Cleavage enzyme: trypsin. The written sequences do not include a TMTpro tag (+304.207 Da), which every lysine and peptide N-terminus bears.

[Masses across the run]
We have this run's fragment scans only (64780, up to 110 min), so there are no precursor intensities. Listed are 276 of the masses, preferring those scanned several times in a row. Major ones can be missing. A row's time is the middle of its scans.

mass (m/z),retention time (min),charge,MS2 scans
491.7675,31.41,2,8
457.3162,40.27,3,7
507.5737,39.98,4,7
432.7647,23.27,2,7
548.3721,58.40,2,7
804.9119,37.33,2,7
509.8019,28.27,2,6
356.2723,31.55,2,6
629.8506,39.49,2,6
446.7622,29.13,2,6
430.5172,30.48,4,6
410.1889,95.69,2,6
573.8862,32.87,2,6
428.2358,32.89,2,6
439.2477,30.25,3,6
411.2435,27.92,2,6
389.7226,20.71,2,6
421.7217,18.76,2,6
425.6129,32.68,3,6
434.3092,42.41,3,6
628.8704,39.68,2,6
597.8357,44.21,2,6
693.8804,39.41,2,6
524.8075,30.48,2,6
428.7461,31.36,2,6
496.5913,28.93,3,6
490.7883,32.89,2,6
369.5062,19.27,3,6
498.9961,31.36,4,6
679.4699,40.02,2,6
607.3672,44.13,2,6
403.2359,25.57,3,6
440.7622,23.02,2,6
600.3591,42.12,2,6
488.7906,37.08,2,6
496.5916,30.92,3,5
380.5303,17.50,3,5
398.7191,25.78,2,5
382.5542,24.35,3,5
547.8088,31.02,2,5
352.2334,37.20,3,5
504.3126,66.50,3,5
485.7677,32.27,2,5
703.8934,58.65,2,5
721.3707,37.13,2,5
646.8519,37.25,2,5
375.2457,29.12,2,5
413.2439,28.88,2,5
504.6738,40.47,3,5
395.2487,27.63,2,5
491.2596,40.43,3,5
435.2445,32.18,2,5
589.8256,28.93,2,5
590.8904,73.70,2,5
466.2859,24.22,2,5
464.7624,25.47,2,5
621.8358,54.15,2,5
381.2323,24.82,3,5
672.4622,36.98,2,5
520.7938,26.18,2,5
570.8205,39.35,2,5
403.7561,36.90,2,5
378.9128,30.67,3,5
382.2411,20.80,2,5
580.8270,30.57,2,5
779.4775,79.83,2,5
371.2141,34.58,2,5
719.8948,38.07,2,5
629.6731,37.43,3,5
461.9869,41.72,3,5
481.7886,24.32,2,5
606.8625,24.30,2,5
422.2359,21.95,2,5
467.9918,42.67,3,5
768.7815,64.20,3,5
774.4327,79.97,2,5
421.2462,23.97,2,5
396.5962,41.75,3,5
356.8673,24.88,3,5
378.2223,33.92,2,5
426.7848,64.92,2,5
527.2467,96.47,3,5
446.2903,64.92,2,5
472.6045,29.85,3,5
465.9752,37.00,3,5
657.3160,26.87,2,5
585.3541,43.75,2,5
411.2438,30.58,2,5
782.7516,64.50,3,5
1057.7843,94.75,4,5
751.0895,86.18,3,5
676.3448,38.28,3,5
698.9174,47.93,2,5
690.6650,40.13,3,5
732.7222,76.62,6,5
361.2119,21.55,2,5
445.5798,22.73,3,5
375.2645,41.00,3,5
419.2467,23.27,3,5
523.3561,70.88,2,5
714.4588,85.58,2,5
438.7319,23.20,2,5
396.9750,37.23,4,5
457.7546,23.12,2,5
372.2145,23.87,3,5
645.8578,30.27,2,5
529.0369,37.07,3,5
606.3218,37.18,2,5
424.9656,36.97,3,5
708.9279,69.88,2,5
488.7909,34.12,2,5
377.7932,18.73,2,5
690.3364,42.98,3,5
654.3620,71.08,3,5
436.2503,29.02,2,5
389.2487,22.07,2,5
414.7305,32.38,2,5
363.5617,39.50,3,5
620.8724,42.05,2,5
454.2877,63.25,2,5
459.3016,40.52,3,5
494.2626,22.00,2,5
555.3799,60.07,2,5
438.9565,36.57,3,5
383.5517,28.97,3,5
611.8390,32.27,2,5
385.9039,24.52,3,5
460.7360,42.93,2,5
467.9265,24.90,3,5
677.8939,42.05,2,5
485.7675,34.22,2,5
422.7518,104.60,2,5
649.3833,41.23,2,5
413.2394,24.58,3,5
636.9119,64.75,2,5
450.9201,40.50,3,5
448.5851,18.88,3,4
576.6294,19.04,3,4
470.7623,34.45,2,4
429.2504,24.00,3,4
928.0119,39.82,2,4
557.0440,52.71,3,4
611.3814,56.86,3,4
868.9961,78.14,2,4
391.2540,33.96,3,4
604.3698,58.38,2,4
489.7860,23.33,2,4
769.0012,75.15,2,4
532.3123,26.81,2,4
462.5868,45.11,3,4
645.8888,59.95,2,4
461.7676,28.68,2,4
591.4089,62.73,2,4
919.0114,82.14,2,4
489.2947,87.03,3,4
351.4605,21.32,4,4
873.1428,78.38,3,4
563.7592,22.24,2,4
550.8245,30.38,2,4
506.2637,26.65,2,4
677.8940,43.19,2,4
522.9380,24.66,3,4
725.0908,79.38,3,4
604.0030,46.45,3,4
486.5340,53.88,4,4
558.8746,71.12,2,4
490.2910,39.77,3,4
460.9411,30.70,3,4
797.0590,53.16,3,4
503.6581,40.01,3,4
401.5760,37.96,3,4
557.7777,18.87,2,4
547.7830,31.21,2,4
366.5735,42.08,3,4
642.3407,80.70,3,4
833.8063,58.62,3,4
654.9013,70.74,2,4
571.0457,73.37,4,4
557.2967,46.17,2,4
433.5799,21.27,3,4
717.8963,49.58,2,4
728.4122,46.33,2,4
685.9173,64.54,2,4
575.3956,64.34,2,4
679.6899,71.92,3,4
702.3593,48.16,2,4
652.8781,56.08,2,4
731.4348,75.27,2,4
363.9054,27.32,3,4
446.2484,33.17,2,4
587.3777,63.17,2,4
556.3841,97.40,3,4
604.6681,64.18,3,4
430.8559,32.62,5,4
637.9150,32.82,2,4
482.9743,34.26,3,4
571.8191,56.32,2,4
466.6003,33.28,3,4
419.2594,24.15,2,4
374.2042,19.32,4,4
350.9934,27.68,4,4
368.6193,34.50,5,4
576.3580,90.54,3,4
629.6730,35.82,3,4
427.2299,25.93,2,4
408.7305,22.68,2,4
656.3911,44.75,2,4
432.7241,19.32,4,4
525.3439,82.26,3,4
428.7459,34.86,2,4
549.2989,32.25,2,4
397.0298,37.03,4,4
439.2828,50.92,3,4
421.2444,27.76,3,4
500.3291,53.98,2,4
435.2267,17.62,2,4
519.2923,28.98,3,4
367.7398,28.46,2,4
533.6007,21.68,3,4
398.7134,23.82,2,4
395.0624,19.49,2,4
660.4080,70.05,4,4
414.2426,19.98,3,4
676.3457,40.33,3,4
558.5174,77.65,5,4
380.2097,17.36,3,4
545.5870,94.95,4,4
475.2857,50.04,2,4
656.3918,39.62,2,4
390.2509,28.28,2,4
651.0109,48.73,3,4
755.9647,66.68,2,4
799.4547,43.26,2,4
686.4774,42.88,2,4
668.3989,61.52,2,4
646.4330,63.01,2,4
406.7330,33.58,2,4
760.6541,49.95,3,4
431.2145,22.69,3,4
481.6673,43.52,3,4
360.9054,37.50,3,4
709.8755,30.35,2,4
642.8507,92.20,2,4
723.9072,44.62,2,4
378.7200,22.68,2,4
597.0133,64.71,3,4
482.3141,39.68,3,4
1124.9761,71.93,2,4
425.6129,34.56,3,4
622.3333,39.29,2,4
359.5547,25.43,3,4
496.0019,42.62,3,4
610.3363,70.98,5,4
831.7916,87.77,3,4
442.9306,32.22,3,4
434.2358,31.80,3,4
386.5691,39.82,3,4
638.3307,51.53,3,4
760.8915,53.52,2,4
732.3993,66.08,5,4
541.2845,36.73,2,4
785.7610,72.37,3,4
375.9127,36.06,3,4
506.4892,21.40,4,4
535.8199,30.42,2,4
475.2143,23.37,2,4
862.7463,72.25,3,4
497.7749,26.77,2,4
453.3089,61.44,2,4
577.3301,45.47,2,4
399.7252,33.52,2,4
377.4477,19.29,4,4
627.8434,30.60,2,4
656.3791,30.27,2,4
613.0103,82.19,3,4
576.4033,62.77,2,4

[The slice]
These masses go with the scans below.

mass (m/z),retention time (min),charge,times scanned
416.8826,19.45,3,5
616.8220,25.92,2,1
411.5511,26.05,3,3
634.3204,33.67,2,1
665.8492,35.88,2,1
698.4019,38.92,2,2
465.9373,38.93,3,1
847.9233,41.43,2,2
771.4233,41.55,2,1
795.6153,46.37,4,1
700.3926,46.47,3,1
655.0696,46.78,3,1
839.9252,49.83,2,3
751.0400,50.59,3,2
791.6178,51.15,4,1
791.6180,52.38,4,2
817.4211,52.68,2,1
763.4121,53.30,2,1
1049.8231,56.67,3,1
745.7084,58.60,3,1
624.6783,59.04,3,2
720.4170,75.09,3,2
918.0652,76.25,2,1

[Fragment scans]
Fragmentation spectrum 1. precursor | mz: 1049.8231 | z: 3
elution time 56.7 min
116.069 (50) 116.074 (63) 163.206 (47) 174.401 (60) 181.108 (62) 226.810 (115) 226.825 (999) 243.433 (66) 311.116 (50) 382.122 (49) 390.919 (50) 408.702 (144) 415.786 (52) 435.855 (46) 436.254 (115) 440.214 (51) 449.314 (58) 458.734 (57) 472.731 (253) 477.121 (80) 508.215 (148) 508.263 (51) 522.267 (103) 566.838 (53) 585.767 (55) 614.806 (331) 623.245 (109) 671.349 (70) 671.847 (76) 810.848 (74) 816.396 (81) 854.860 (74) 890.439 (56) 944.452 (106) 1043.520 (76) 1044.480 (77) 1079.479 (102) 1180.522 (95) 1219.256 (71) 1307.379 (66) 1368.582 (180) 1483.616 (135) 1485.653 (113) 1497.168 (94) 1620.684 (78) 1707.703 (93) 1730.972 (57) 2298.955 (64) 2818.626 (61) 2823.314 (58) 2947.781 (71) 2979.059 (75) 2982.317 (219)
Interpreted peaks:
| m/z | ion |
|---|---|
| 508.215 | y4 |
| 623.245 | y5 +D |
| 1079.479 | y10 |
| 1180.522 | y11 +T |
| 1368.582 | y13 +GM |
| 1483.616 | y14 +D |
| 1620.684 | y15 +H |
| 810.848 | y15^2 |
| 1707.703 | y16 +S |
| 436.254 | b1 +M |
| 816.396 | b4 +HNE |
| 408.702 | b4^2 |
| 944.452 | b5 +Q |
| 472.731 | b5^2 |
| 1043.520 | b6 +V |
| 522.267 | b6^2 |
| 614.806 | b8^2 +QG |
| 671.349 | b9^2 +L |
| 890.439 | b13^2 |
| 671.847 | b9^2 13C |
ID: MHNEQVQGLVSHDGMTGTQAVDDMSR (confidence 0.99)

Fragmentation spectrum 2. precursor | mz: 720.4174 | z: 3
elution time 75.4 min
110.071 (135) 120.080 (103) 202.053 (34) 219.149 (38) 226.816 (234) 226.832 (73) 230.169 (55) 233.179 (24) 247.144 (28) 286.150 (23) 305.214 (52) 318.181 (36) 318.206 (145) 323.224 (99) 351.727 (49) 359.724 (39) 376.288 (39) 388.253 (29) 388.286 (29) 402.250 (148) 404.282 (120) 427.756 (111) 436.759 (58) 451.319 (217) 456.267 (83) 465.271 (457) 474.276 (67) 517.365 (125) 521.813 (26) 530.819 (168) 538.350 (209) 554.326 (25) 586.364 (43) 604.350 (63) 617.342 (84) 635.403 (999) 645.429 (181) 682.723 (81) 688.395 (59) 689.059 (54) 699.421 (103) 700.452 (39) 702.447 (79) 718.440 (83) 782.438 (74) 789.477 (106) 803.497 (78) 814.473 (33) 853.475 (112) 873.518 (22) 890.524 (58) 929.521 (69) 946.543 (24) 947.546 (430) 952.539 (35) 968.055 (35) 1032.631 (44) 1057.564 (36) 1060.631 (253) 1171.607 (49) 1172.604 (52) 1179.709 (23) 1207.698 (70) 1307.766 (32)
Interpreted peaks:
| m/z | ion |
|---|---|
| 451.319 | y1 +K |
| 538.350 | y2 +S |
| 635.403 | y3 +P |
| 318.206 | y3^2 |
| 782.438 | y4 +M[+15.9949] |
| 853.475 | y5 +A |
| 952.539 | y6 +V |
| 404.282 | b1 +V |
| 517.365 | b2 +I |
| 645.429 | b3 +Q |
| 702.447 | b4 +G |
| 803.497 | b5 +T |
| 890.524 | b6 +S |
| 947.546 | b7 +G |
| 1060.631 | b8 +L |
| 1207.698 | b9 +F |
| 718.440 | y4-CH4SO |
| 789.477 | y5-CH4SO |
| 376.288 | a1 |
| 1032.631 | a8 |
| 1179.709 | a9 |
| 219.149 | int(FV-CO) |
| 247.144 | int(FV) |
| 318.181 | int(GLF) |
| 120.080 | Imm-F |
| 305.214 | tag ion |
ID: VIQGTSGLFVAM[+15.9949]PSK (confidence 0.99)

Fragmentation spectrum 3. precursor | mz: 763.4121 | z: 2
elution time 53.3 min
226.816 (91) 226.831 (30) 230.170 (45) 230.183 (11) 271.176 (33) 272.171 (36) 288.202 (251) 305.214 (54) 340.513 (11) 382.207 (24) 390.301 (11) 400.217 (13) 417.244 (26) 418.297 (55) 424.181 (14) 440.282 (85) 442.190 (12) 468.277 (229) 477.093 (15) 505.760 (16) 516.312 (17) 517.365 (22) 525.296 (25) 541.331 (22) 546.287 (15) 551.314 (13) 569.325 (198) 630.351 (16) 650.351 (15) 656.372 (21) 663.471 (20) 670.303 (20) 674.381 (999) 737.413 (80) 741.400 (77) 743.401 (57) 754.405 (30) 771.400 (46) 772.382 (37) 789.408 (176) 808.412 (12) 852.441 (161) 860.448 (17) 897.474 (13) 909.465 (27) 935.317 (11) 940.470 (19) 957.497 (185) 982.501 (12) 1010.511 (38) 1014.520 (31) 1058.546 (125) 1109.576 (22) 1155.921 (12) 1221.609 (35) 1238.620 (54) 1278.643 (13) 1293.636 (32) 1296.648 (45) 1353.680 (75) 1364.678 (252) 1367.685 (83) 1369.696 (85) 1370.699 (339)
Interpreted peaks:
| m/z | ion |
|---|---|
| 288.202 | y2 +LR |
| 417.244 | y3 +E |
| 516.312 | y4 +V |
| 674.381 | y6 +GT |
| 789.408 | y7 +N[+0.9840] |
| 860.448 | y8 +A |
| 957.497 | y9 +P |
| 1058.546 | y10 +T |
| 468.277 | b1 +Y |
| 569.325 | b2 +T |
| 737.413 | b4 +PA |
| 852.441 | b5 +N[+0.9840] |
| 909.465 | b6 +G |
| 1010.511 | b7 +T |
| 1109.576 | b8 +V |
| 1238.620 | b9 +E |
| 271.176 | y2-NH3 |
| 400.217 | y3-NH3 |
| 656.372 | y6-H2O |
| 771.400 | y7-H2O |
| 772.382 | y7-NH3 |
| 940.470 | y9-NH3 |
| 551.314 | b2-H2O |
| 440.282 | a1 |
| 541.331 | a2 |
| 754.405 | precursor-H2O^2 |
| 442.190 | int(PAN[+0.9840]GT) |
| 305.214 | tag ion |
ID: YTPAN[+0.9840]GTVELR (confidence 0.99)

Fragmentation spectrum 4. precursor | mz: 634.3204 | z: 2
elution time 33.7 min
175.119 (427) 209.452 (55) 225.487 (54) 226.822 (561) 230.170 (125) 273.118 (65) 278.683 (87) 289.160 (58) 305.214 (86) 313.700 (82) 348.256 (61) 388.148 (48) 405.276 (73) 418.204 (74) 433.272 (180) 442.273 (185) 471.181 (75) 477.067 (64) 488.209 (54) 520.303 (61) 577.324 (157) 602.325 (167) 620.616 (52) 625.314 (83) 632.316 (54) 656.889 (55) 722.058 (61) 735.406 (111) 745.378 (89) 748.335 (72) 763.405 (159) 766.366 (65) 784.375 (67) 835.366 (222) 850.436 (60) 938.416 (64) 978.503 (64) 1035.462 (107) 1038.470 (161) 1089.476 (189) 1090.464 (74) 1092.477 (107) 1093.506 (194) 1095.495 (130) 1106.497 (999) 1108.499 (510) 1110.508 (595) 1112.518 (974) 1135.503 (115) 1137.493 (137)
Interpreted peaks:
| m/z | ion |
|---|---|
| 175.119 | y1 +R |
| 418.204 | y3 +QD |
| 748.335 | y6 +GWS |
| 835.366 | y7 +S |
| 433.272 | b1 +Q |
| 520.303 | b2 +S |
| 577.324 | b3 +G |
| 763.405 | b4 +W |
| 850.436 | b5 +S |
| 978.503 | b6 +Q |
| 273.118 | y2-NH3 |
| 488.209 | y4-NH3 |
| 405.276 | a1 |
| 735.406 | a4 |
| 625.314 | precursor-H2O^2 |
| 305.214 | tag ion |
ID: QSGWSQDR (confidence 0.99)

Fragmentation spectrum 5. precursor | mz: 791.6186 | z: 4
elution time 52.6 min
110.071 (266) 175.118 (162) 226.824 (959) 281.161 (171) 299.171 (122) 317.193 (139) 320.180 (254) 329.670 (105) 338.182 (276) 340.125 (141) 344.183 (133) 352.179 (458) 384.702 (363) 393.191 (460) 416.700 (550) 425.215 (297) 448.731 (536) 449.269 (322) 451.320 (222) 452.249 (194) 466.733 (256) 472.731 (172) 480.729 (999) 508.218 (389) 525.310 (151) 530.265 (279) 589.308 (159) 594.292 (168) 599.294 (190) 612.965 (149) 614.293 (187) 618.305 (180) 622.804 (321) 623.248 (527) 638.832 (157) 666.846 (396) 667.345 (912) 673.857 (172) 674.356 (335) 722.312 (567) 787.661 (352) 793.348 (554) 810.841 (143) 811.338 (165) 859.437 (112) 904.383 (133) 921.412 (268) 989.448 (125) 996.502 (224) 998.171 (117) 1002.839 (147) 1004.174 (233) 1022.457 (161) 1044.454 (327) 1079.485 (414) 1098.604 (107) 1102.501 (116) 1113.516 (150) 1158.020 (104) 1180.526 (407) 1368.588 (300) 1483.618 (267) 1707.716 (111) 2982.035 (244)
Compared with scan 1, the neutral mass is about 16.00 Da heavier. Recurring here: scan 1's y4, y5, y10, y11, y13, y14, y15^2 and y16. Shifted by that mass, divided by the ion's charge: that scan's b1 to 452.249, b4^2 to 416.700, b5^2 to 480.729, b6^2 to 530.265, b8^2 to 622.804.
Interpreted peaks:
| m/z | ion |
|---|---|
| 175.118 | y1 +R |
| 393.191 | y3 +MS |
| 508.218 | y4 +D |
| 623.248 | y5 +D |
| 722.312 | y6 +V |
| 793.348 | y7 +A |
| 921.412 | y8 +Q |
| 1022.457 | y9 +T |
| 1079.485 | y10 +G |
| 1180.526 | y11 +T |
| 1368.588 | y13 +GM |
| 1483.618 | y14 +D |
| 810.841 | y15^2 +H |
| 1707.716 | y16 +S |
| 1102.501 | y21^2 |
| 452.249 | b1 +M[+15.9949] |
| 589.308 | b2 +H |
| 352.179 | b3^2 +N |
| 416.700 | b4^2 +E |
| 480.729 | b5^2 +Q |
| 530.265 | b6^2 +V |
| 594.292 | b7^2 +Q |
| 622.804 | b8^2 +G |
| 599.294 | b13^3 |
| 618.305 | b14^3 +G |
| 904.383 | y8-NH3 |
| 1044.454 | y20-NH3^2 |
| 1158.020 | y22-NH3^2 |
| 525.310 | b2-CH4SO |
| 614.293 | b8-NH3^2 |
| 1113.516 | b18-NH3^2 |
| 299.171 | int(QGL) |
| 340.125 | int(SHD) |
| 110.071 | Imm-H |
| 811.338 | y15^2 13C |
ID: M[+15.9949]HNEQVQGLVSHDGMTGTQAVDDMSR (confidence 0.99)

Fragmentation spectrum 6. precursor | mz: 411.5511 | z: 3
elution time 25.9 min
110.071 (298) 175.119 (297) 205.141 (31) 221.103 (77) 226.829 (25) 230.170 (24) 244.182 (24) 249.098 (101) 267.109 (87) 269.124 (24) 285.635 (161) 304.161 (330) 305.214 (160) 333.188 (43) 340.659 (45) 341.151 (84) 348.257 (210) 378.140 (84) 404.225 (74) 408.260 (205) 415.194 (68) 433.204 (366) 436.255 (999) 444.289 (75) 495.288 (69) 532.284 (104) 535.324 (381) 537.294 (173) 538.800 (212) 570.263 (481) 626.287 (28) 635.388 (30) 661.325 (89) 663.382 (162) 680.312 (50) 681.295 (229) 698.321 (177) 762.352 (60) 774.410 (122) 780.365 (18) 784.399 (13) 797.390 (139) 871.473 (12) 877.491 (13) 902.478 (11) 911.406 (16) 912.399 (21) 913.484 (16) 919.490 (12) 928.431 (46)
Interpreted peaks:
| m/z | ion |
|---|---|
| 175.119 | y1 +R |
| 304.161 | y2 +E |
| 433.204 | y3 +E |
| 570.263 | y4 +H |
| 285.635 | y4^2 |
| 698.321 | y5 +Q |
| 797.390 | y6 +V |
| 436.255 | b1 +M |
| 535.324 | b2 +V |
| 663.382 | b3 +Q |
| 415.194 | y3-H2O |
| 680.312 | y5-H2O |
| 681.295 | y5-NH3 |
| 340.659 | y5-H2O^2 |
| 341.151 | y5-NH3^2 |
| 780.365 | y6-NH3 |
| 408.260 | a1 |
| 635.388 | a3 |
| 249.098 | int(HE-H2O) |
| 267.109 | int(HE) |
| 110.071 | Imm-H |
| 305.214 | tag ion |
ID: MVQHEER (confidence 0.99)

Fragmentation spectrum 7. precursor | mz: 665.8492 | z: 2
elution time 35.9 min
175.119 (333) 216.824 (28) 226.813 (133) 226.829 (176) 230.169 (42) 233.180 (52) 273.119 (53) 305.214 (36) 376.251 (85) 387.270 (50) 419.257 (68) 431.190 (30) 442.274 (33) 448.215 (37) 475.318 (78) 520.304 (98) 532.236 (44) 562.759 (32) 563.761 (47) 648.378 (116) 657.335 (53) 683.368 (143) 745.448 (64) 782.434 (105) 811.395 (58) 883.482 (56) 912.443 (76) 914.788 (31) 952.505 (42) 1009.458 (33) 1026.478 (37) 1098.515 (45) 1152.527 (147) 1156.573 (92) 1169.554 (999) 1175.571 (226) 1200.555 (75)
Interpreted peaks:
| m/z | ion |
|---|---|
| 175.119 | y1 +R |
| 448.215 | y4 +SAD |
| 811.395 | y7 +YVT |
| 912.443 | y8 +T |
| 419.257 | b1 +N |
| 520.304 | b2 +T |
| 683.368 | b3 +Y |
| 782.434 | b4 +V |
| 883.482 | b5 +T |
| 1156.573 | b8 +SAD |
| 273.119 | y2-NH3 |
| 431.190 | y4-NH3 |
| 532.236 | y5-NH3 |
| 952.505 | b6-H2O |
| 657.335 | precursor-NH3^2 |
| 305.214 | tag ion |
ID: NTYVTSADR (confidence 0.99)

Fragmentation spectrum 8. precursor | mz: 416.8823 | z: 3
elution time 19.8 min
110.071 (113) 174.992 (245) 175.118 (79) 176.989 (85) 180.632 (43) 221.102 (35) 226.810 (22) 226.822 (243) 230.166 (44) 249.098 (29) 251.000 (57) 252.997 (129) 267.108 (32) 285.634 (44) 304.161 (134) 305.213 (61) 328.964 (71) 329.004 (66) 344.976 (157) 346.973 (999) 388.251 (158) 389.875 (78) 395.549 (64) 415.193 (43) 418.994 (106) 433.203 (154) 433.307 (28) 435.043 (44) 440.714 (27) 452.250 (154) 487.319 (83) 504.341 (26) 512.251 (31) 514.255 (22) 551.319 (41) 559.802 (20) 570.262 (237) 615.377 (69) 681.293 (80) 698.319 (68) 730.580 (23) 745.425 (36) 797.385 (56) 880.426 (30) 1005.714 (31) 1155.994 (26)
Relative to scan 6, this peptide measures about 15.99 Da heavier. Recurring here: that scan's y1, y2, y3, y4, y4^2, y5 and y6. Shifted by that mass: that scan's b1 to 452.250, b2 to 551.319.
Interpreted peaks:
| m/z | ion |
|---|---|
| 175.118 | y1 +R |
| 304.161 | y2 +E |
| 433.203 | y3 +E |
| 570.262 | y4 +H |
| 285.634 | y4^2 |
| 698.319 | y5 +Q |
| 797.385 | y6 +V |
| 452.250 | b1 +M[+15.9949] |
| 551.319 | b2 +V |
| 415.193 | y3-H2O |
| 681.293 | y5-NH3 |
| 487.319 | b2-CH4SO |
| 615.377 | b3-CH4SO |
| 395.549 | precursor-CH4SO^3 |
| 110.071 | Imm-H |
| 305.213 | tag ion |
ID: M[+15.9949]VQHEER (confidence 0.99)

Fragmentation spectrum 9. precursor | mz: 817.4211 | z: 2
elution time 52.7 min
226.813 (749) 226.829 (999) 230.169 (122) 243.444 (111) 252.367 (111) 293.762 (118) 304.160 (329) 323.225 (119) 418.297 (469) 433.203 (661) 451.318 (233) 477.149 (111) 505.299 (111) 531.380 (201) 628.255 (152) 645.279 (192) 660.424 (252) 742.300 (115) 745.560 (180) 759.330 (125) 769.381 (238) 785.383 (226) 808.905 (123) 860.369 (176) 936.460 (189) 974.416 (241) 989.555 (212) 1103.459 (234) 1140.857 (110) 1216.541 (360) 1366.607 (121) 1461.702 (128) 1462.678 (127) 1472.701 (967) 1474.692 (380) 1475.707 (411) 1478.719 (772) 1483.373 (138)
Interpreted peaks:
| m/z | ion |
|---|---|
| 304.160 | y2 +ER |
| 433.203 | y3 +E |
| 645.279 | y5 +PD |
| 759.330 | y6 +N |
| 860.369 | y7 +T |
| 974.416 | y8 +N |
| 1103.459 | y9 +E |
| 1216.541 | y10 +L |
| 418.297 | b1 +L |
| 531.380 | b2 +L |
| 660.424 | b3 +E |
| 989.555 | b6 +NTN |
| 628.255 | y5-NH3 |
| 742.300 | y6-NH3 |
| 808.905 | precursor-NH3^2 |
ID: LLENTNPDEER (confidence 0.99)

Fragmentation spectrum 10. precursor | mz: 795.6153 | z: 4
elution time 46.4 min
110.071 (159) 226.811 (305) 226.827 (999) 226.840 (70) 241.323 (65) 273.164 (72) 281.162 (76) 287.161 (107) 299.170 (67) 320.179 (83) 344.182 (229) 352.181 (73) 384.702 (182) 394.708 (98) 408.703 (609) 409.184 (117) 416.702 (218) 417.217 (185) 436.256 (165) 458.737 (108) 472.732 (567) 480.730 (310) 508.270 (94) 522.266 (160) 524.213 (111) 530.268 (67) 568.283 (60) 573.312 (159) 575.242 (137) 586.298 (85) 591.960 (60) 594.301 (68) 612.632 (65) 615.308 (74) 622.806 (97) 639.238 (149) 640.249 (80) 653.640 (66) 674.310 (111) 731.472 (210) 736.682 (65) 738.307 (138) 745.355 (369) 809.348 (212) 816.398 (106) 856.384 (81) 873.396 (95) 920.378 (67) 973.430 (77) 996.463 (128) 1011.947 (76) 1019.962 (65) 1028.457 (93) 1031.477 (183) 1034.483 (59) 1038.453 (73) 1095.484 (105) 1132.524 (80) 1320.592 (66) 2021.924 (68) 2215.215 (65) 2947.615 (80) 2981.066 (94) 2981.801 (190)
Relative to scan 5, this peptide measures about 15.99 Da heavier. Shifted by that mass: that scan's y3 to 409.184, y4 to 524.213, y5 to 639.238, y6 to 738.307, y7 to 809.348.
Interpreted peaks:
| m/z | ion |
|---|---|
| 409.184 | y3 +M[+15.9949]SR |
| 524.213 | y4 +D |
| 639.238 | y5 +D |
| 738.307 | y6 +V |
| 809.348 | y7 +A |
| 1038.453 | y9 +TQ |
| 1095.484 | y10 +G |
| 436.256 | b1 +M |
| 573.312 | b2 +H |
| 287.161 | b2^2 |
| 344.182 | b3^2 +N |
| 816.398 | b4 +E |
| 408.703 | b4^2 |
| 472.732 | b5^2 +Q |
| 522.266 | b6^2 +V |
| 586.298 | b7^2 +Q |
| 973.430 | b24^3 |
| 575.242 | y5-CH4SO |
| 674.310 | y6-CH4SO |
| 920.378 | y8-NH3 |
| 1031.477 | y10-CH4SO |
| 1132.524 | y11-CH4SO |
| 1034.483 | b16-NH3^2 |
| 299.170 | int(QGL) |
| 110.071 | Imm-H |
ID: MHNEQVQGLVSHDGM[+15.9949]TGTQAVDDM[+15.9949]SR (confidence 0.99)

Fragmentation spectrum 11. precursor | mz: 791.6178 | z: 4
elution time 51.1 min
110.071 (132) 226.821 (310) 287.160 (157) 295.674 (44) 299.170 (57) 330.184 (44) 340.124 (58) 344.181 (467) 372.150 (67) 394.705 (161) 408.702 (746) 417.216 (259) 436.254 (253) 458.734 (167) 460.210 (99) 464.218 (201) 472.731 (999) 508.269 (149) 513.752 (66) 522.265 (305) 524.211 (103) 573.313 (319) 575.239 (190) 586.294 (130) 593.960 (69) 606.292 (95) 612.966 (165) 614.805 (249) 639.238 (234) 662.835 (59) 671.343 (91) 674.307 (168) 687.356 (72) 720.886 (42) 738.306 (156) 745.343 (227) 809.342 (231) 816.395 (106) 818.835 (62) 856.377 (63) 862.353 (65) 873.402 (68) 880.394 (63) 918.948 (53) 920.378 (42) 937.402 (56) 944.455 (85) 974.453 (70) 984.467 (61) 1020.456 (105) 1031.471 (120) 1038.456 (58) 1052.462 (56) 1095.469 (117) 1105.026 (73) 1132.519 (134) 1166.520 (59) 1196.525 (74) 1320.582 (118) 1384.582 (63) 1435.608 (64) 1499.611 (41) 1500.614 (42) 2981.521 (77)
Relative to scan 10, this peptide measures about 15.99 Da lighter. Shared peaks include scan 10's b6^2, b7^2, y4, y5, y6, y7, y9 and y10.
Interpreted peaks:
| m/z | ion |
|---|---|
| 524.211 | y4 |
| 639.238 | y5 +D |
| 738.306 | y6 +V |
| 809.342 | y7 +A |
| 937.402 | y8 +Q |
| 1038.456 | y9 +T |
| 1095.469 | y10 +G |
| 1196.525 | y11 +T |
| 1384.582 | y13 +GM |
| 1499.611 | y14 +D |
| 818.835 | y15^2 +H |
| 862.353 | y16^2 +S |
| 575.239 | y16^3 |
| 436.254 | b1 +M |
| 573.313 | b2 +H |
| 287.160 | b2^2 |
| 687.356 | b3 +N |
| 344.181 | b3^2 |
| 816.395 | b4 +E |
| 408.702 | b4^2 |
| 944.455 | b5 +Q |
| 472.731 | b5^2 |
| 522.265 | b6^2 +V |
| 586.294 | b7^2 +Q |
| 614.805 | b8^2 +G |
| 671.343 | b9^2 +L |
| 720.886 | b10^2 +V |
| 593.960 | b13^3 +SHD |
| 918.948 | b14^2 +G |
| 612.966 | b14^3 |
| 984.467 | b15^2 +M |
| 460.210 | y4-CH4SO |
| 674.307 | y6-CH4SO |
| 745.343 | y7-CH4SO |
| 873.402 | y8-CH4SO |
| 920.378 | y8-NH3 |
| 974.453 | y9-CH4SO |
| 1031.471 | y10-CH4SO |
| 1132.519 | y11-CH4SO |
| 1320.582 | y13-CH4SO |
| 1435.608 | y14-CH4SO |
| 1052.462 | y20-NH3^2 |
| 464.218 | b5-NH3^2 |
| 513.752 | b6-NH3^2 |
| 606.292 | b8-NH3^2 |
| 662.835 | b9-NH3^2 |
| 1105.026 | b18-H2O^2 |
| 299.170 | int(QGL) |
| 340.124 | int(SHD) |
| 372.150 | int(NEQ) |
| 110.071 | Imm-H |
| 1500.614 | y14 13C |
ID: MHNEQVQGLVSHDGMTGTQAVDDM[+15.9949]SR (confidence 0.99)

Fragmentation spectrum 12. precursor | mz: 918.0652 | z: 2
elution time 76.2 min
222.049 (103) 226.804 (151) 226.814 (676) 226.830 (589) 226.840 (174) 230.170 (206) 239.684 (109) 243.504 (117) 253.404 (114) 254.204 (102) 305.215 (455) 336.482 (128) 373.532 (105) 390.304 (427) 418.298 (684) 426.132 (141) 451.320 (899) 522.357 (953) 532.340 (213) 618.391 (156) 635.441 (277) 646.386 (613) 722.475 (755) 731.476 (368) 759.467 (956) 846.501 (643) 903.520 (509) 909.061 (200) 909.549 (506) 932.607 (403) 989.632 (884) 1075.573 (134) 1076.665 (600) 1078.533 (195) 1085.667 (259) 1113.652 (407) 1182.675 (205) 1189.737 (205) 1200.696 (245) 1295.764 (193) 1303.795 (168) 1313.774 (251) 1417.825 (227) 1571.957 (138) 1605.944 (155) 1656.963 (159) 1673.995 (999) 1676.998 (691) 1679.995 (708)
Interpreted peaks:
| m/z | ion |
|---|---|
| 451.320 | y1 +K |
| 522.357 | y2 +A |
| 635.441 | y3 +I |
| 722.475 | y4 +S |
| 932.607 | y6 +PI |
| 989.632 | y7 +G |
| 1076.665 | y8 +S |
| 1189.737 | y9 +L |
| 1303.795 | y10 +N |
| 1417.825 | y11 +N |
| 418.298 | b1 +L |
| 532.340 | b2 +N |
| 646.386 | b3 +N |
| 759.467 | b4 +L |
| 846.501 | b5 +S |
| 903.520 | b6 +G |
| 1113.652 | b8 +PI |
| 1200.696 | b9 +S |
| 1313.774 | b10 +I |
| 1182.675 | b9-H2O |
| 1295.764 | b10-H2O |
| 390.304 | a1 |
| 618.391 | a3 |
| 731.476 | a4 |
| 1085.667 | a8 |
| 909.061 | precursor-H2O^2 |
| 909.549 | precursor-NH3^2 |
| 305.215 | tag ion |
ID: LNNLSGPISIAK (confidence 0.99)

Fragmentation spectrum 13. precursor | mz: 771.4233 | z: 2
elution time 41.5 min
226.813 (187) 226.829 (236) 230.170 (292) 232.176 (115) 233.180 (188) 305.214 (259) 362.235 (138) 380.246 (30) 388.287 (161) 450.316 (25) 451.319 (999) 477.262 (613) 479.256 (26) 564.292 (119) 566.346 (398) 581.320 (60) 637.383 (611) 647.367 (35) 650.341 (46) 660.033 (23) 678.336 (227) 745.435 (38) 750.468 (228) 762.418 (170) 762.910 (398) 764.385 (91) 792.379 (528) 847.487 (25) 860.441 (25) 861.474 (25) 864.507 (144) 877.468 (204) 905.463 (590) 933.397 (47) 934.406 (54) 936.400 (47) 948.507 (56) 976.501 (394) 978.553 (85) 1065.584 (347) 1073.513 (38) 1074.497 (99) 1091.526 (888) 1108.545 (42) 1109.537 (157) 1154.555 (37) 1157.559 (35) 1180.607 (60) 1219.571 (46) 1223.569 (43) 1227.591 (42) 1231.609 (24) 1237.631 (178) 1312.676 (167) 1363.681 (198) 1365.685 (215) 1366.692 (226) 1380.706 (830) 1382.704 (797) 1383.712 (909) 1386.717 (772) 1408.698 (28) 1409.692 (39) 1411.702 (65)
Interpreted peaks:
| m/z | ion |
|---|---|
| 451.319 | y1 +K |
| 566.346 | y2 +D |
| 637.383 | y3 +A |
| 750.468 | y4 +L |
| 864.507 | y5 +N |
| 978.553 | y6 +N |
| 1065.584 | y7 +S |
| 1180.607 | y8 +D |
| 362.235 | b1 +G |
| 477.262 | b2 +D |
| 564.292 | b3 +S |
| 678.336 | b4 +N |
| 792.379 | b5 +N |
| 905.463 | b6 +L |
| 976.501 | b7 +A |
| 1091.526 | b8 +D |
| 847.487 | y5-NH3 |
| 1073.513 | b8-H2O |
| 1074.497 | b8-NH3 |
| 650.341 | a4 |
| 764.385 | a5 |
| 877.468 | a6 |
| 948.507 | a7 |
| 762.418 | precursor-H2O^2 |
| 762.910 | precursor-NH3^2 |
| 305.214 | tag ion |
ID: GDSNNLADK (confidence 0.99)

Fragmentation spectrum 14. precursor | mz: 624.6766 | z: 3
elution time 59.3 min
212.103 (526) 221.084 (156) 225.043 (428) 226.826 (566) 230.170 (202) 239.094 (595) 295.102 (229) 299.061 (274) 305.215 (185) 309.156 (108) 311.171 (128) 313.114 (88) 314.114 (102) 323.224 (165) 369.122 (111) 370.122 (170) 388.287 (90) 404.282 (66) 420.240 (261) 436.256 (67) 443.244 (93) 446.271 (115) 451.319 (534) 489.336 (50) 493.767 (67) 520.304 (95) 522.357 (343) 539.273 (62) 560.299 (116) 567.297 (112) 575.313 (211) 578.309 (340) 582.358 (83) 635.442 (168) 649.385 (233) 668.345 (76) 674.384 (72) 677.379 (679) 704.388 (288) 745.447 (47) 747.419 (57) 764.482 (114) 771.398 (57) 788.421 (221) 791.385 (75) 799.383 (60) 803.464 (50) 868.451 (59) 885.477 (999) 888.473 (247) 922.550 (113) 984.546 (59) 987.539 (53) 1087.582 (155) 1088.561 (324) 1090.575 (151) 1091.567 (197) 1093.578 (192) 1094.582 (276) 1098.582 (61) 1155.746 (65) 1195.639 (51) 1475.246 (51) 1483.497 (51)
Interpreted peaks:
| m/z | ion |
|---|---|
| 446.271 | y4 |
| 575.313 | y5 +E |
| 674.384 | y6 +V |
| 788.421 | y7 +N |
| 885.477 | y8 +P |
| 443.244 | y8^2 |
| 984.546 | y9 +V |
| 1098.582 | y10 +N |
| 1195.639 | y11 +P |
| 420.240 | b1 +N[+0.9840] |
| 578.309 | b3 +GT |
| 677.379 | b4 +V |
| 888.473 | b6 +PN |
| 987.539 | b7 +V |
| 771.398 | y7-NH3 |
| 868.451 | y8-NH3 |
| 560.299 | b3-H2O |
| 649.385 | a4 |
| 311.171 | int(VPN) |
| 305.215 | tag ion |
ID: N[+0.9840]GTVPNVPNVEVTAR (confidence 0.99)

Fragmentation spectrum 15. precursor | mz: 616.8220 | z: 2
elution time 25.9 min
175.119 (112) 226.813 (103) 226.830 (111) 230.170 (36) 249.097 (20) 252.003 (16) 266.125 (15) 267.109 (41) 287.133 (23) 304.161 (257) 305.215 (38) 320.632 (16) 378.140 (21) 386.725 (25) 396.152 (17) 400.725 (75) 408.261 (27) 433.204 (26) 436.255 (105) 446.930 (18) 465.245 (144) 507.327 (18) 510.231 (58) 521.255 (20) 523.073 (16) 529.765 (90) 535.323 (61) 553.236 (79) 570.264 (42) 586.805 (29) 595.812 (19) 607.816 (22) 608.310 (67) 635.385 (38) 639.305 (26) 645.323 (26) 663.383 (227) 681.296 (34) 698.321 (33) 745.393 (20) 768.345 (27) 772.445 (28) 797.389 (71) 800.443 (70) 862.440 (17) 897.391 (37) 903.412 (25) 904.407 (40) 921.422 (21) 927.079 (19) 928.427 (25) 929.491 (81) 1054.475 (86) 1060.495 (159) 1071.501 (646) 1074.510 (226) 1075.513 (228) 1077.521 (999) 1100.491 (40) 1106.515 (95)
The same neutral mass as scan 6, in a different charge state and at about the same time. Shared peaks include scan 6's b2, b3, y1, y2, y3, y4, y5 and y6.
Interpreted peaks:
| m/z | ion |
|---|---|
| 175.119 | y1 +R |
| 304.161 | y2 +E |
| 433.204 | y3 +E |
| 570.264 | y4 +H |
| 698.321 | y5 +Q |
| 797.389 | y6 +V |
| 436.255 | b1 +M |
| 535.323 | b2 +V |
| 663.383 | b3 +Q |
| 800.443 | b4 +H |
| 400.725 | b4^2 |
| 929.491 | b5 +E |
| 465.245 | b5^2 |
| 529.765 | b6^2 +E |
| 287.133 | y2-NH3 |
| 553.236 | y4-NH3 |
| 681.296 | y5-NH3 |
| 521.255 | b6-NH3^2 |
| 408.261 | a1 |
| 507.327 | a2 |
| 635.385 | a3 |
| 772.445 | a4 |
| 607.816 | precursor-H2O^2 |
| 608.310 | precursor-NH3^2 |
| 378.140 | int(HEE-H2O) |
| 396.152 | int(HEE) |
| 305.215 | tag ion |
ID: MVQHEER (confidence 0.99)

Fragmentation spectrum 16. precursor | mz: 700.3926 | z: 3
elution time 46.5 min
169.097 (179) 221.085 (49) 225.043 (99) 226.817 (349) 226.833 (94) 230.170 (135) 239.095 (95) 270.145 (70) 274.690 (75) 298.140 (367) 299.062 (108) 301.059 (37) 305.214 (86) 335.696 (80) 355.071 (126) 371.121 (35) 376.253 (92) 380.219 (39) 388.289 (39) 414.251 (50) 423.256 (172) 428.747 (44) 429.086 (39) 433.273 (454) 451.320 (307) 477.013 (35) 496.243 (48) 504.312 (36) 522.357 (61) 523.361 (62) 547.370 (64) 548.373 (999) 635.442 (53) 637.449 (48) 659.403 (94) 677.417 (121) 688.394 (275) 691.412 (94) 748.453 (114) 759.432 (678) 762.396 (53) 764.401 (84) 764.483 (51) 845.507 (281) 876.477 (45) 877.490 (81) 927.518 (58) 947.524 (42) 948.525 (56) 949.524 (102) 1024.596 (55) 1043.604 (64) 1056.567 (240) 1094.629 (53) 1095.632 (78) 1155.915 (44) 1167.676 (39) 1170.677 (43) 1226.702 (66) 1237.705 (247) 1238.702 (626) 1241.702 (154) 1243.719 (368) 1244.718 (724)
Interpreted peaks:
| m/z | ion |
|---|---|
| 451.320 | y1 +K |
| 548.373 | y2 +P |
| 274.690 | y2^2 |
| 677.417 | y3 +E |
| 748.453 | y4 +A |
| 845.507 | y5 +P |
| 423.256 | y5^2 |
| 1043.604 | y7 +PT |
| 433.273 | b1 +Q |
| 688.394 | b4 +PSA |
| 759.432 | b5 +A |
| 927.518 | b7 +PA |
| 1056.567 | b8 +E |
| 659.403 | y3-H2O |
| 414.251 | y5-H2O^2 |
| 169.097 | int(AP) |
| 270.145 | int(TPA) |
| 298.140 | int(PAE) |
| 496.243 | int(PAEPT) |
| 305.214 | tag ion |
ID: QPSAAPAEPTPAEPK (confidence 0.99)

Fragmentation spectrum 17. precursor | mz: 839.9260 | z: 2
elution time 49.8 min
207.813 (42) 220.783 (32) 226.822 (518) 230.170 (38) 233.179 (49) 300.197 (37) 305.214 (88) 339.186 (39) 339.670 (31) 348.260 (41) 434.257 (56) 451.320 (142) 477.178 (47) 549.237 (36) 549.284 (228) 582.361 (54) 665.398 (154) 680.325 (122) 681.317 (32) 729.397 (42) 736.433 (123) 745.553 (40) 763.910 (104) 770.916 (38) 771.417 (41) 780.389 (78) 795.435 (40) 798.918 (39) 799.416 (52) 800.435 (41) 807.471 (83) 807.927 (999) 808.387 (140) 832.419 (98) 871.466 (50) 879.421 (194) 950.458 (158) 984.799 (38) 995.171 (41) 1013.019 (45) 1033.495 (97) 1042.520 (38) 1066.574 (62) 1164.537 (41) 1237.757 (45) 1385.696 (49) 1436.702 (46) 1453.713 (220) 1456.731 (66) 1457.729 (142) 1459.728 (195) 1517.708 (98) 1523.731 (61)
Interpreted peaks:
| m/z | ion |
|---|---|
| 451.320 | y1 +K |
| 582.361 | y2 +M |
| 729.397 | y3 +M[+15.9949] |
| 800.435 | y4 +A |
| 871.466 | y5 +A |
| 434.257 | b1 +E |
| 549.284 | b2 +D |
| 680.325 | b3 +M |
| 808.387 | b4 +Q |
| 879.421 | b5 +A |
| 950.458 | b6 +A |
| 665.398 | y3-CH4SO |
| 736.433 | y4-CH4SO |
| 807.471 | y5-CH4SO |
| 1066.574 | y7-CH4SO |
| 1033.495 | b7-CH4SO |
| 1164.537 | b8-CH4SO |
| 780.389 | a4 |
| 807.927 | precursor-CH4SO^2 |
| 305.214 | tag ion |
ID: EDMQAAM[+15.9949]MK (confidence 0.98)

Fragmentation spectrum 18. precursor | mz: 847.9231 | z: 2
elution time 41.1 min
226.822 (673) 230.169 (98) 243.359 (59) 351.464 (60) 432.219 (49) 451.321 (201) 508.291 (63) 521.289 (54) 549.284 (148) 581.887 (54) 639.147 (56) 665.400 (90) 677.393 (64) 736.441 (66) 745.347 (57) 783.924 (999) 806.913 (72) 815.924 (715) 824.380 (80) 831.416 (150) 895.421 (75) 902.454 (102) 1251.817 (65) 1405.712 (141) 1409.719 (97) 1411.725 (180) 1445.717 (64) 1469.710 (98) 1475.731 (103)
Relative to scan 17, this peptide measures about 15.99 Da heavier. Recurring here: scan 17's b2 and y1. Shifted by that mass: that scan's b4 to 824.380, b5 to 895.421.
Interpreted peaks:
| m/z | ion |
|---|---|
| 451.321 | y1 +K |
| 549.284 | b2 +ED |
| 824.380 | b4 +M[+15.9949]Q |
| 895.421 | b5 +A |
| 665.400 | y3-CH4SO |
| 831.416 | b5-CH4SO |
| 902.454 | b6-CH4SO |
| 521.289 | a2 |
| 815.924 | precursor-CH4SO^2 |
ID: EDM[+15.9949]QAAM[+15.9949]MK (confidence 0.50); or EDM[+15.9949]QAAMM[+15.9949]K (confidence 0.40)
These differ only in where the modification sits.

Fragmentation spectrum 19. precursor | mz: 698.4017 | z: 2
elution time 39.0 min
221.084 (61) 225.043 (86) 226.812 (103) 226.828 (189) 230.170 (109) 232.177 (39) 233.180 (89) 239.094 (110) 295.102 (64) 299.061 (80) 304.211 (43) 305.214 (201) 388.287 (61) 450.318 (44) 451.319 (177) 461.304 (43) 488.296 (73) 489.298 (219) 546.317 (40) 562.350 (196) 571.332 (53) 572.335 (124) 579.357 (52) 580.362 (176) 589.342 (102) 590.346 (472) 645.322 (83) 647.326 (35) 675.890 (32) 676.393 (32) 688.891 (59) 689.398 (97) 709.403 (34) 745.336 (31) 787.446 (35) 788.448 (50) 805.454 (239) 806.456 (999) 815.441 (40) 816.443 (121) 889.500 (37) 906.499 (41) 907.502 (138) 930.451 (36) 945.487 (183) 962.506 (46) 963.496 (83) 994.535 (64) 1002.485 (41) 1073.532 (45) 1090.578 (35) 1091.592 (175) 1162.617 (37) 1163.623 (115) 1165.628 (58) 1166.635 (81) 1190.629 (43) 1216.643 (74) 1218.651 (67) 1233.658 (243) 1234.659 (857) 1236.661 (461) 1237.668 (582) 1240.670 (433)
Interpreted peaks:
| m/z | ion |
|---|---|
| 451.319 | y1 +K |
| 580.362 | y2 +E |
| 709.403 | y3 +E |
| 806.456 | y4 +P |
| 907.502 | y5 +T |
| 994.535 | y6 +S |
| 489.298 | b2 +PS |
| 590.346 | b3 +T |
| 816.443 | b5 +PE |
| 945.487 | b6 +E |
| 788.448 | y4-H2O |
| 889.500 | y5-H2O |
| 572.335 | b3-H2O |
| 461.304 | a2 |
| 562.350 | a3 |
| 689.398 | precursor-H2O^2 |
| 305.214 | tag ion |
ID: PSTPEEK (confidence 0.99)

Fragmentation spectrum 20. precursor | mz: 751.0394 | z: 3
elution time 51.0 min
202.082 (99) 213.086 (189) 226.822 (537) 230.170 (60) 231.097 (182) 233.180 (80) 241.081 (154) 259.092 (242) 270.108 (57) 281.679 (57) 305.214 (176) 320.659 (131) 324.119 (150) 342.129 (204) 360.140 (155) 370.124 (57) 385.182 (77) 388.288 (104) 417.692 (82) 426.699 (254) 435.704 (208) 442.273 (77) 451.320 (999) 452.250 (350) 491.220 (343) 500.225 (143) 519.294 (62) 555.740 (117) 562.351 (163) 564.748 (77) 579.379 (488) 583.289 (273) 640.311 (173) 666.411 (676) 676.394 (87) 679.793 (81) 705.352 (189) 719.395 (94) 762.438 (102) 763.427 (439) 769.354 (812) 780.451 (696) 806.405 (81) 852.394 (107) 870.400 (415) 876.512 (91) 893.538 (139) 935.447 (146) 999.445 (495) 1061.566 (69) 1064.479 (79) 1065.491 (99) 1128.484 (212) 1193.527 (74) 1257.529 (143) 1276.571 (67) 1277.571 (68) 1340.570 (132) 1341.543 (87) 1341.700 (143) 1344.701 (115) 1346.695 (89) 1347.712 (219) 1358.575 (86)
Interpreted peaks:
| m/z | ion |
|---|---|
| 451.320 | y1 +K |
| 579.379 | y2 +Q |
| 666.411 | y3 +S |
| 780.451 | y4 +N |
| 893.538 | y5 +L |
| 806.405 | y11^2 |
| 452.250 | b1 +M[+15.9949] |
| 583.289 | b2 +M |
| 640.311 | b3 +G |
| 769.354 | b4 +E |
| 870.400 | b5 +T |
| 999.445 | b6 +E |
| 1128.484 | b7 +E |
| 1257.529 | b8 +E |
| 1358.575 | b9 +T |
| 562.351 | y2-NH3 |
| 281.679 | y2-NH3^2 |
| 762.438 | y4-H2O |
| 763.427 | y4-NH3 |
| 876.512 | y5-NH3 |
| 519.294 | b2-CH4SO |
| 705.352 | b4-CH4SO |
| 852.394 | b5-H2O |
| 935.447 | b6-CH4SO |
| 1193.527 | b8-CH4SO |
| 1340.570 | b9-H2O |
| 202.082 | int(NS) |
| 213.086 | int(ET-H2O) |
| 231.097 | int(ET) |
| 241.081 | int(EE-H2O) |
| 259.092 | int(EE) |
| 342.129 | int(ETE-H2O) |
| 360.140 | int(ETE) |
| 305.214 | tag ion |
ID: M[+15.9949]MGETEEETLNSQK (confidence 0.95)

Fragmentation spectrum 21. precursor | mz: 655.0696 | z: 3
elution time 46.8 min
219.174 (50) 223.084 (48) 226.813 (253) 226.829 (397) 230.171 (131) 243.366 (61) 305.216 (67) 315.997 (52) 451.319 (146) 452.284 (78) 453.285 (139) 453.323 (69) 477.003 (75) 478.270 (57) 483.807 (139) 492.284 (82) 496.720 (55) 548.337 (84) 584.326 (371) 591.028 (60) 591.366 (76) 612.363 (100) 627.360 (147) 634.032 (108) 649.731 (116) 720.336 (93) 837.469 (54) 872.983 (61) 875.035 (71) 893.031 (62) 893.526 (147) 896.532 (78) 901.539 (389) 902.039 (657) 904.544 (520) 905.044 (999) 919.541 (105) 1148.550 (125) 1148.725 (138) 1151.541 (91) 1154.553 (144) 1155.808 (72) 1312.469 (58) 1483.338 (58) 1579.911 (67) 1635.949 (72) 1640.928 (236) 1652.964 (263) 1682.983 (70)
Interpreted peaks: no assignments
ID: not identified

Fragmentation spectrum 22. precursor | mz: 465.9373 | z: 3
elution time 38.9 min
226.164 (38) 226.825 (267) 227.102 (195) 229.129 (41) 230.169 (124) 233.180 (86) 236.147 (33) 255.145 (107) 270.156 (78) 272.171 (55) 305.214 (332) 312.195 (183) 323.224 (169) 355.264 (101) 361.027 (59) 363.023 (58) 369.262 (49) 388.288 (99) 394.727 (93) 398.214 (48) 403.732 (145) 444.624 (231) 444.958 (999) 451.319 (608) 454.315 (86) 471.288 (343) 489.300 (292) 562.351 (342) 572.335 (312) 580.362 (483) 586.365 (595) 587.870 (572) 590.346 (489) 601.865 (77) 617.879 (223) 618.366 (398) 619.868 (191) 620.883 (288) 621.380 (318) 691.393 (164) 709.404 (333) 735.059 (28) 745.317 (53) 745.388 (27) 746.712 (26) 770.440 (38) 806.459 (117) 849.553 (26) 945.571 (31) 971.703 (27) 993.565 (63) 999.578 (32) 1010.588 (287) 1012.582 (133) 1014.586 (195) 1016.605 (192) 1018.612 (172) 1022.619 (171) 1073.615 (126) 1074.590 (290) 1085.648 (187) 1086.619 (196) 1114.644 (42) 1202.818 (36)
The same neutral mass as scan 19, in a different charge state and at about the same time. Recurring here: scan 19's b2, b3, y1, y2, y3 and y4.
Interpreted peaks:
| m/z | ion |
|---|---|
| 451.319 | y1 +K |
| 226.164 | y1^2 |
| 580.362 | y2 +E |
| 709.404 | y3 +E |
| 806.459 | y4 +P |
| 403.732 | y4^2 |
| 489.300 | b2 +PS |
| 590.346 | b3 +T |
| 691.393 | y3-H2O |
| 394.727 | y4-H2O^2 |
| 471.288 | b2-H2O |
| 572.335 | b3-H2O |
| 562.351 | a3 |
| 305.214 | tag ion |
ID: PSTPEEK (confidence 0.99)

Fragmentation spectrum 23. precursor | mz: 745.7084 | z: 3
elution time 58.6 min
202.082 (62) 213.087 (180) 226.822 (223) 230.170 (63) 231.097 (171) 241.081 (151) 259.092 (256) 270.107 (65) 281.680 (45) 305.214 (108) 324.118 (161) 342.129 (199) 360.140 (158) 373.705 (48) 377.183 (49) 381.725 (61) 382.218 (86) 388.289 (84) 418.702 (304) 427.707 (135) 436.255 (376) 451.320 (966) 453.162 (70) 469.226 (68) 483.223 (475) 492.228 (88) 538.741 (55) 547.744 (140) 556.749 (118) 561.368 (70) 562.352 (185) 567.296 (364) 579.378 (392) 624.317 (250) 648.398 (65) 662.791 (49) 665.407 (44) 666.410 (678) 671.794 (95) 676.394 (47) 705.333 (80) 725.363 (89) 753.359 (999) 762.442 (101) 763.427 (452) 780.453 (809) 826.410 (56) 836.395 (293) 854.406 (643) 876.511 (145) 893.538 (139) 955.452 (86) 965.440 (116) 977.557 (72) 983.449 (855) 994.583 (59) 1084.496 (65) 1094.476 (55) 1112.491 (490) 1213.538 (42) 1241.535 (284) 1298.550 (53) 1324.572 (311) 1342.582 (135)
Relative to scan 20, the neutral mass is about 15.99 Da lighter. Shared peaks include that scan's y1, y2, y3, y4 and y5. Shifted by that mass: that scan's b1 to 436.255, b2 to 567.296, b3 to 624.317, b4 to 753.359, b5 to 854.406.
Interpreted peaks:
| m/z | ion |
|---|---|
| 451.320 | y1 +K |
| 579.378 | y2 +Q |
| 666.410 | y3 +S |
| 780.453 | y4 +N |
| 893.538 | y5 +L |
| 994.583 | y6 +T |
| 436.255 | b1 +M |
| 567.296 | b2 +M |
| 624.317 | b3 +G |
| 753.359 | b4 +E |
| 854.406 | b5 +T |
| 983.449 | b6 +E |
| 1112.491 | b7 +E |
| 1241.535 | b8 +E |
| 1342.582 | b9 +T |
| 561.368 | y2-H2O |
| 562.352 | y2-NH3 |
| 281.680 | y2-NH3^2 |
| 648.398 | y3-H2O |
| 762.442 | y4-H2O |
| 763.427 | y4-NH3 |
| 381.725 | y4-H2O^2 |
| 382.218 | y4-NH3^2 |
| 876.511 | y5-NH3 |
| 977.557 | y6-NH3 |
| 826.410 | y12-NH3^2 |
| 836.395 | b5-H2O |
| 965.440 | b6-H2O |
| 1094.476 | b7-H2O |
| 1324.572 | b9-H2O |
| 725.363 | a4 |
| 955.452 | a6 |
| 1084.496 | a7 |
| 1213.538 | a8 |
| 202.082 | int(NS) |
| 213.087 | int(ET-H2O) |
| 231.097 | int(ET) |
| 241.081 | int(EE-H2O) |
| 259.092 | int(EE) |
| 342.129 | int(ETE-H2O) |
| 360.140 | int(ETE) |
| 305.214 | tag ion |
ID: MMGETEEETLNSQK (confidence 0.99)

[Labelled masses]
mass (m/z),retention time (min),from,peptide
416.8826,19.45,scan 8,M[+15.9949]VQHEER
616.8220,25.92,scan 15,MVQHEER
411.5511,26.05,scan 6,MVQHEER
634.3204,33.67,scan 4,QSGWSQDR
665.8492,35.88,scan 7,NTYVTSADR
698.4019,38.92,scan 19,PSTPEEK
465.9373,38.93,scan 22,PSTPEEK
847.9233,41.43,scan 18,EDM[+15.9949]QAAM[+15.9949]MK (site uncertain)
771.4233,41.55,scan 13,GDSNNLADK
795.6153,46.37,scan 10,MHNEQVQGLVSHDGM[+15.9949]TGTQAVDDM[+15.9949]SR
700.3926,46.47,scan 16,QPSAAPAEPTPAEPK
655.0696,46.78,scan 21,not assigned
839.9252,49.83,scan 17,EDMQAAM[+15.9949]MK
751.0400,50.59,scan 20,M[+15.9949]MGETEEETLNSQK
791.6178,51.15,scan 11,MHNEQVQGLVSHDGMTGTQAVDDM[+15.9949]SR
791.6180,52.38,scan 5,M[+15.9949]HNEQVQGLVSHDGMTGTQAVDDMSR
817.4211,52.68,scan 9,LLENTNPDEER
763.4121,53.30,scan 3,YTPAN[+0.9840]GTVELR
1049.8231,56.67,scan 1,MHNEQVQGLVSHDGMTGTQAVDDMSR
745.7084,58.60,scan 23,MMGETEEETLNSQK
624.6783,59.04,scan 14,N[+0.9840]GTVPNVPNVEVTAR
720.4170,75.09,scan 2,VIQGTSGLFVAM[+15.9949]PSK
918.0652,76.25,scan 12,LNNLSGPISIAK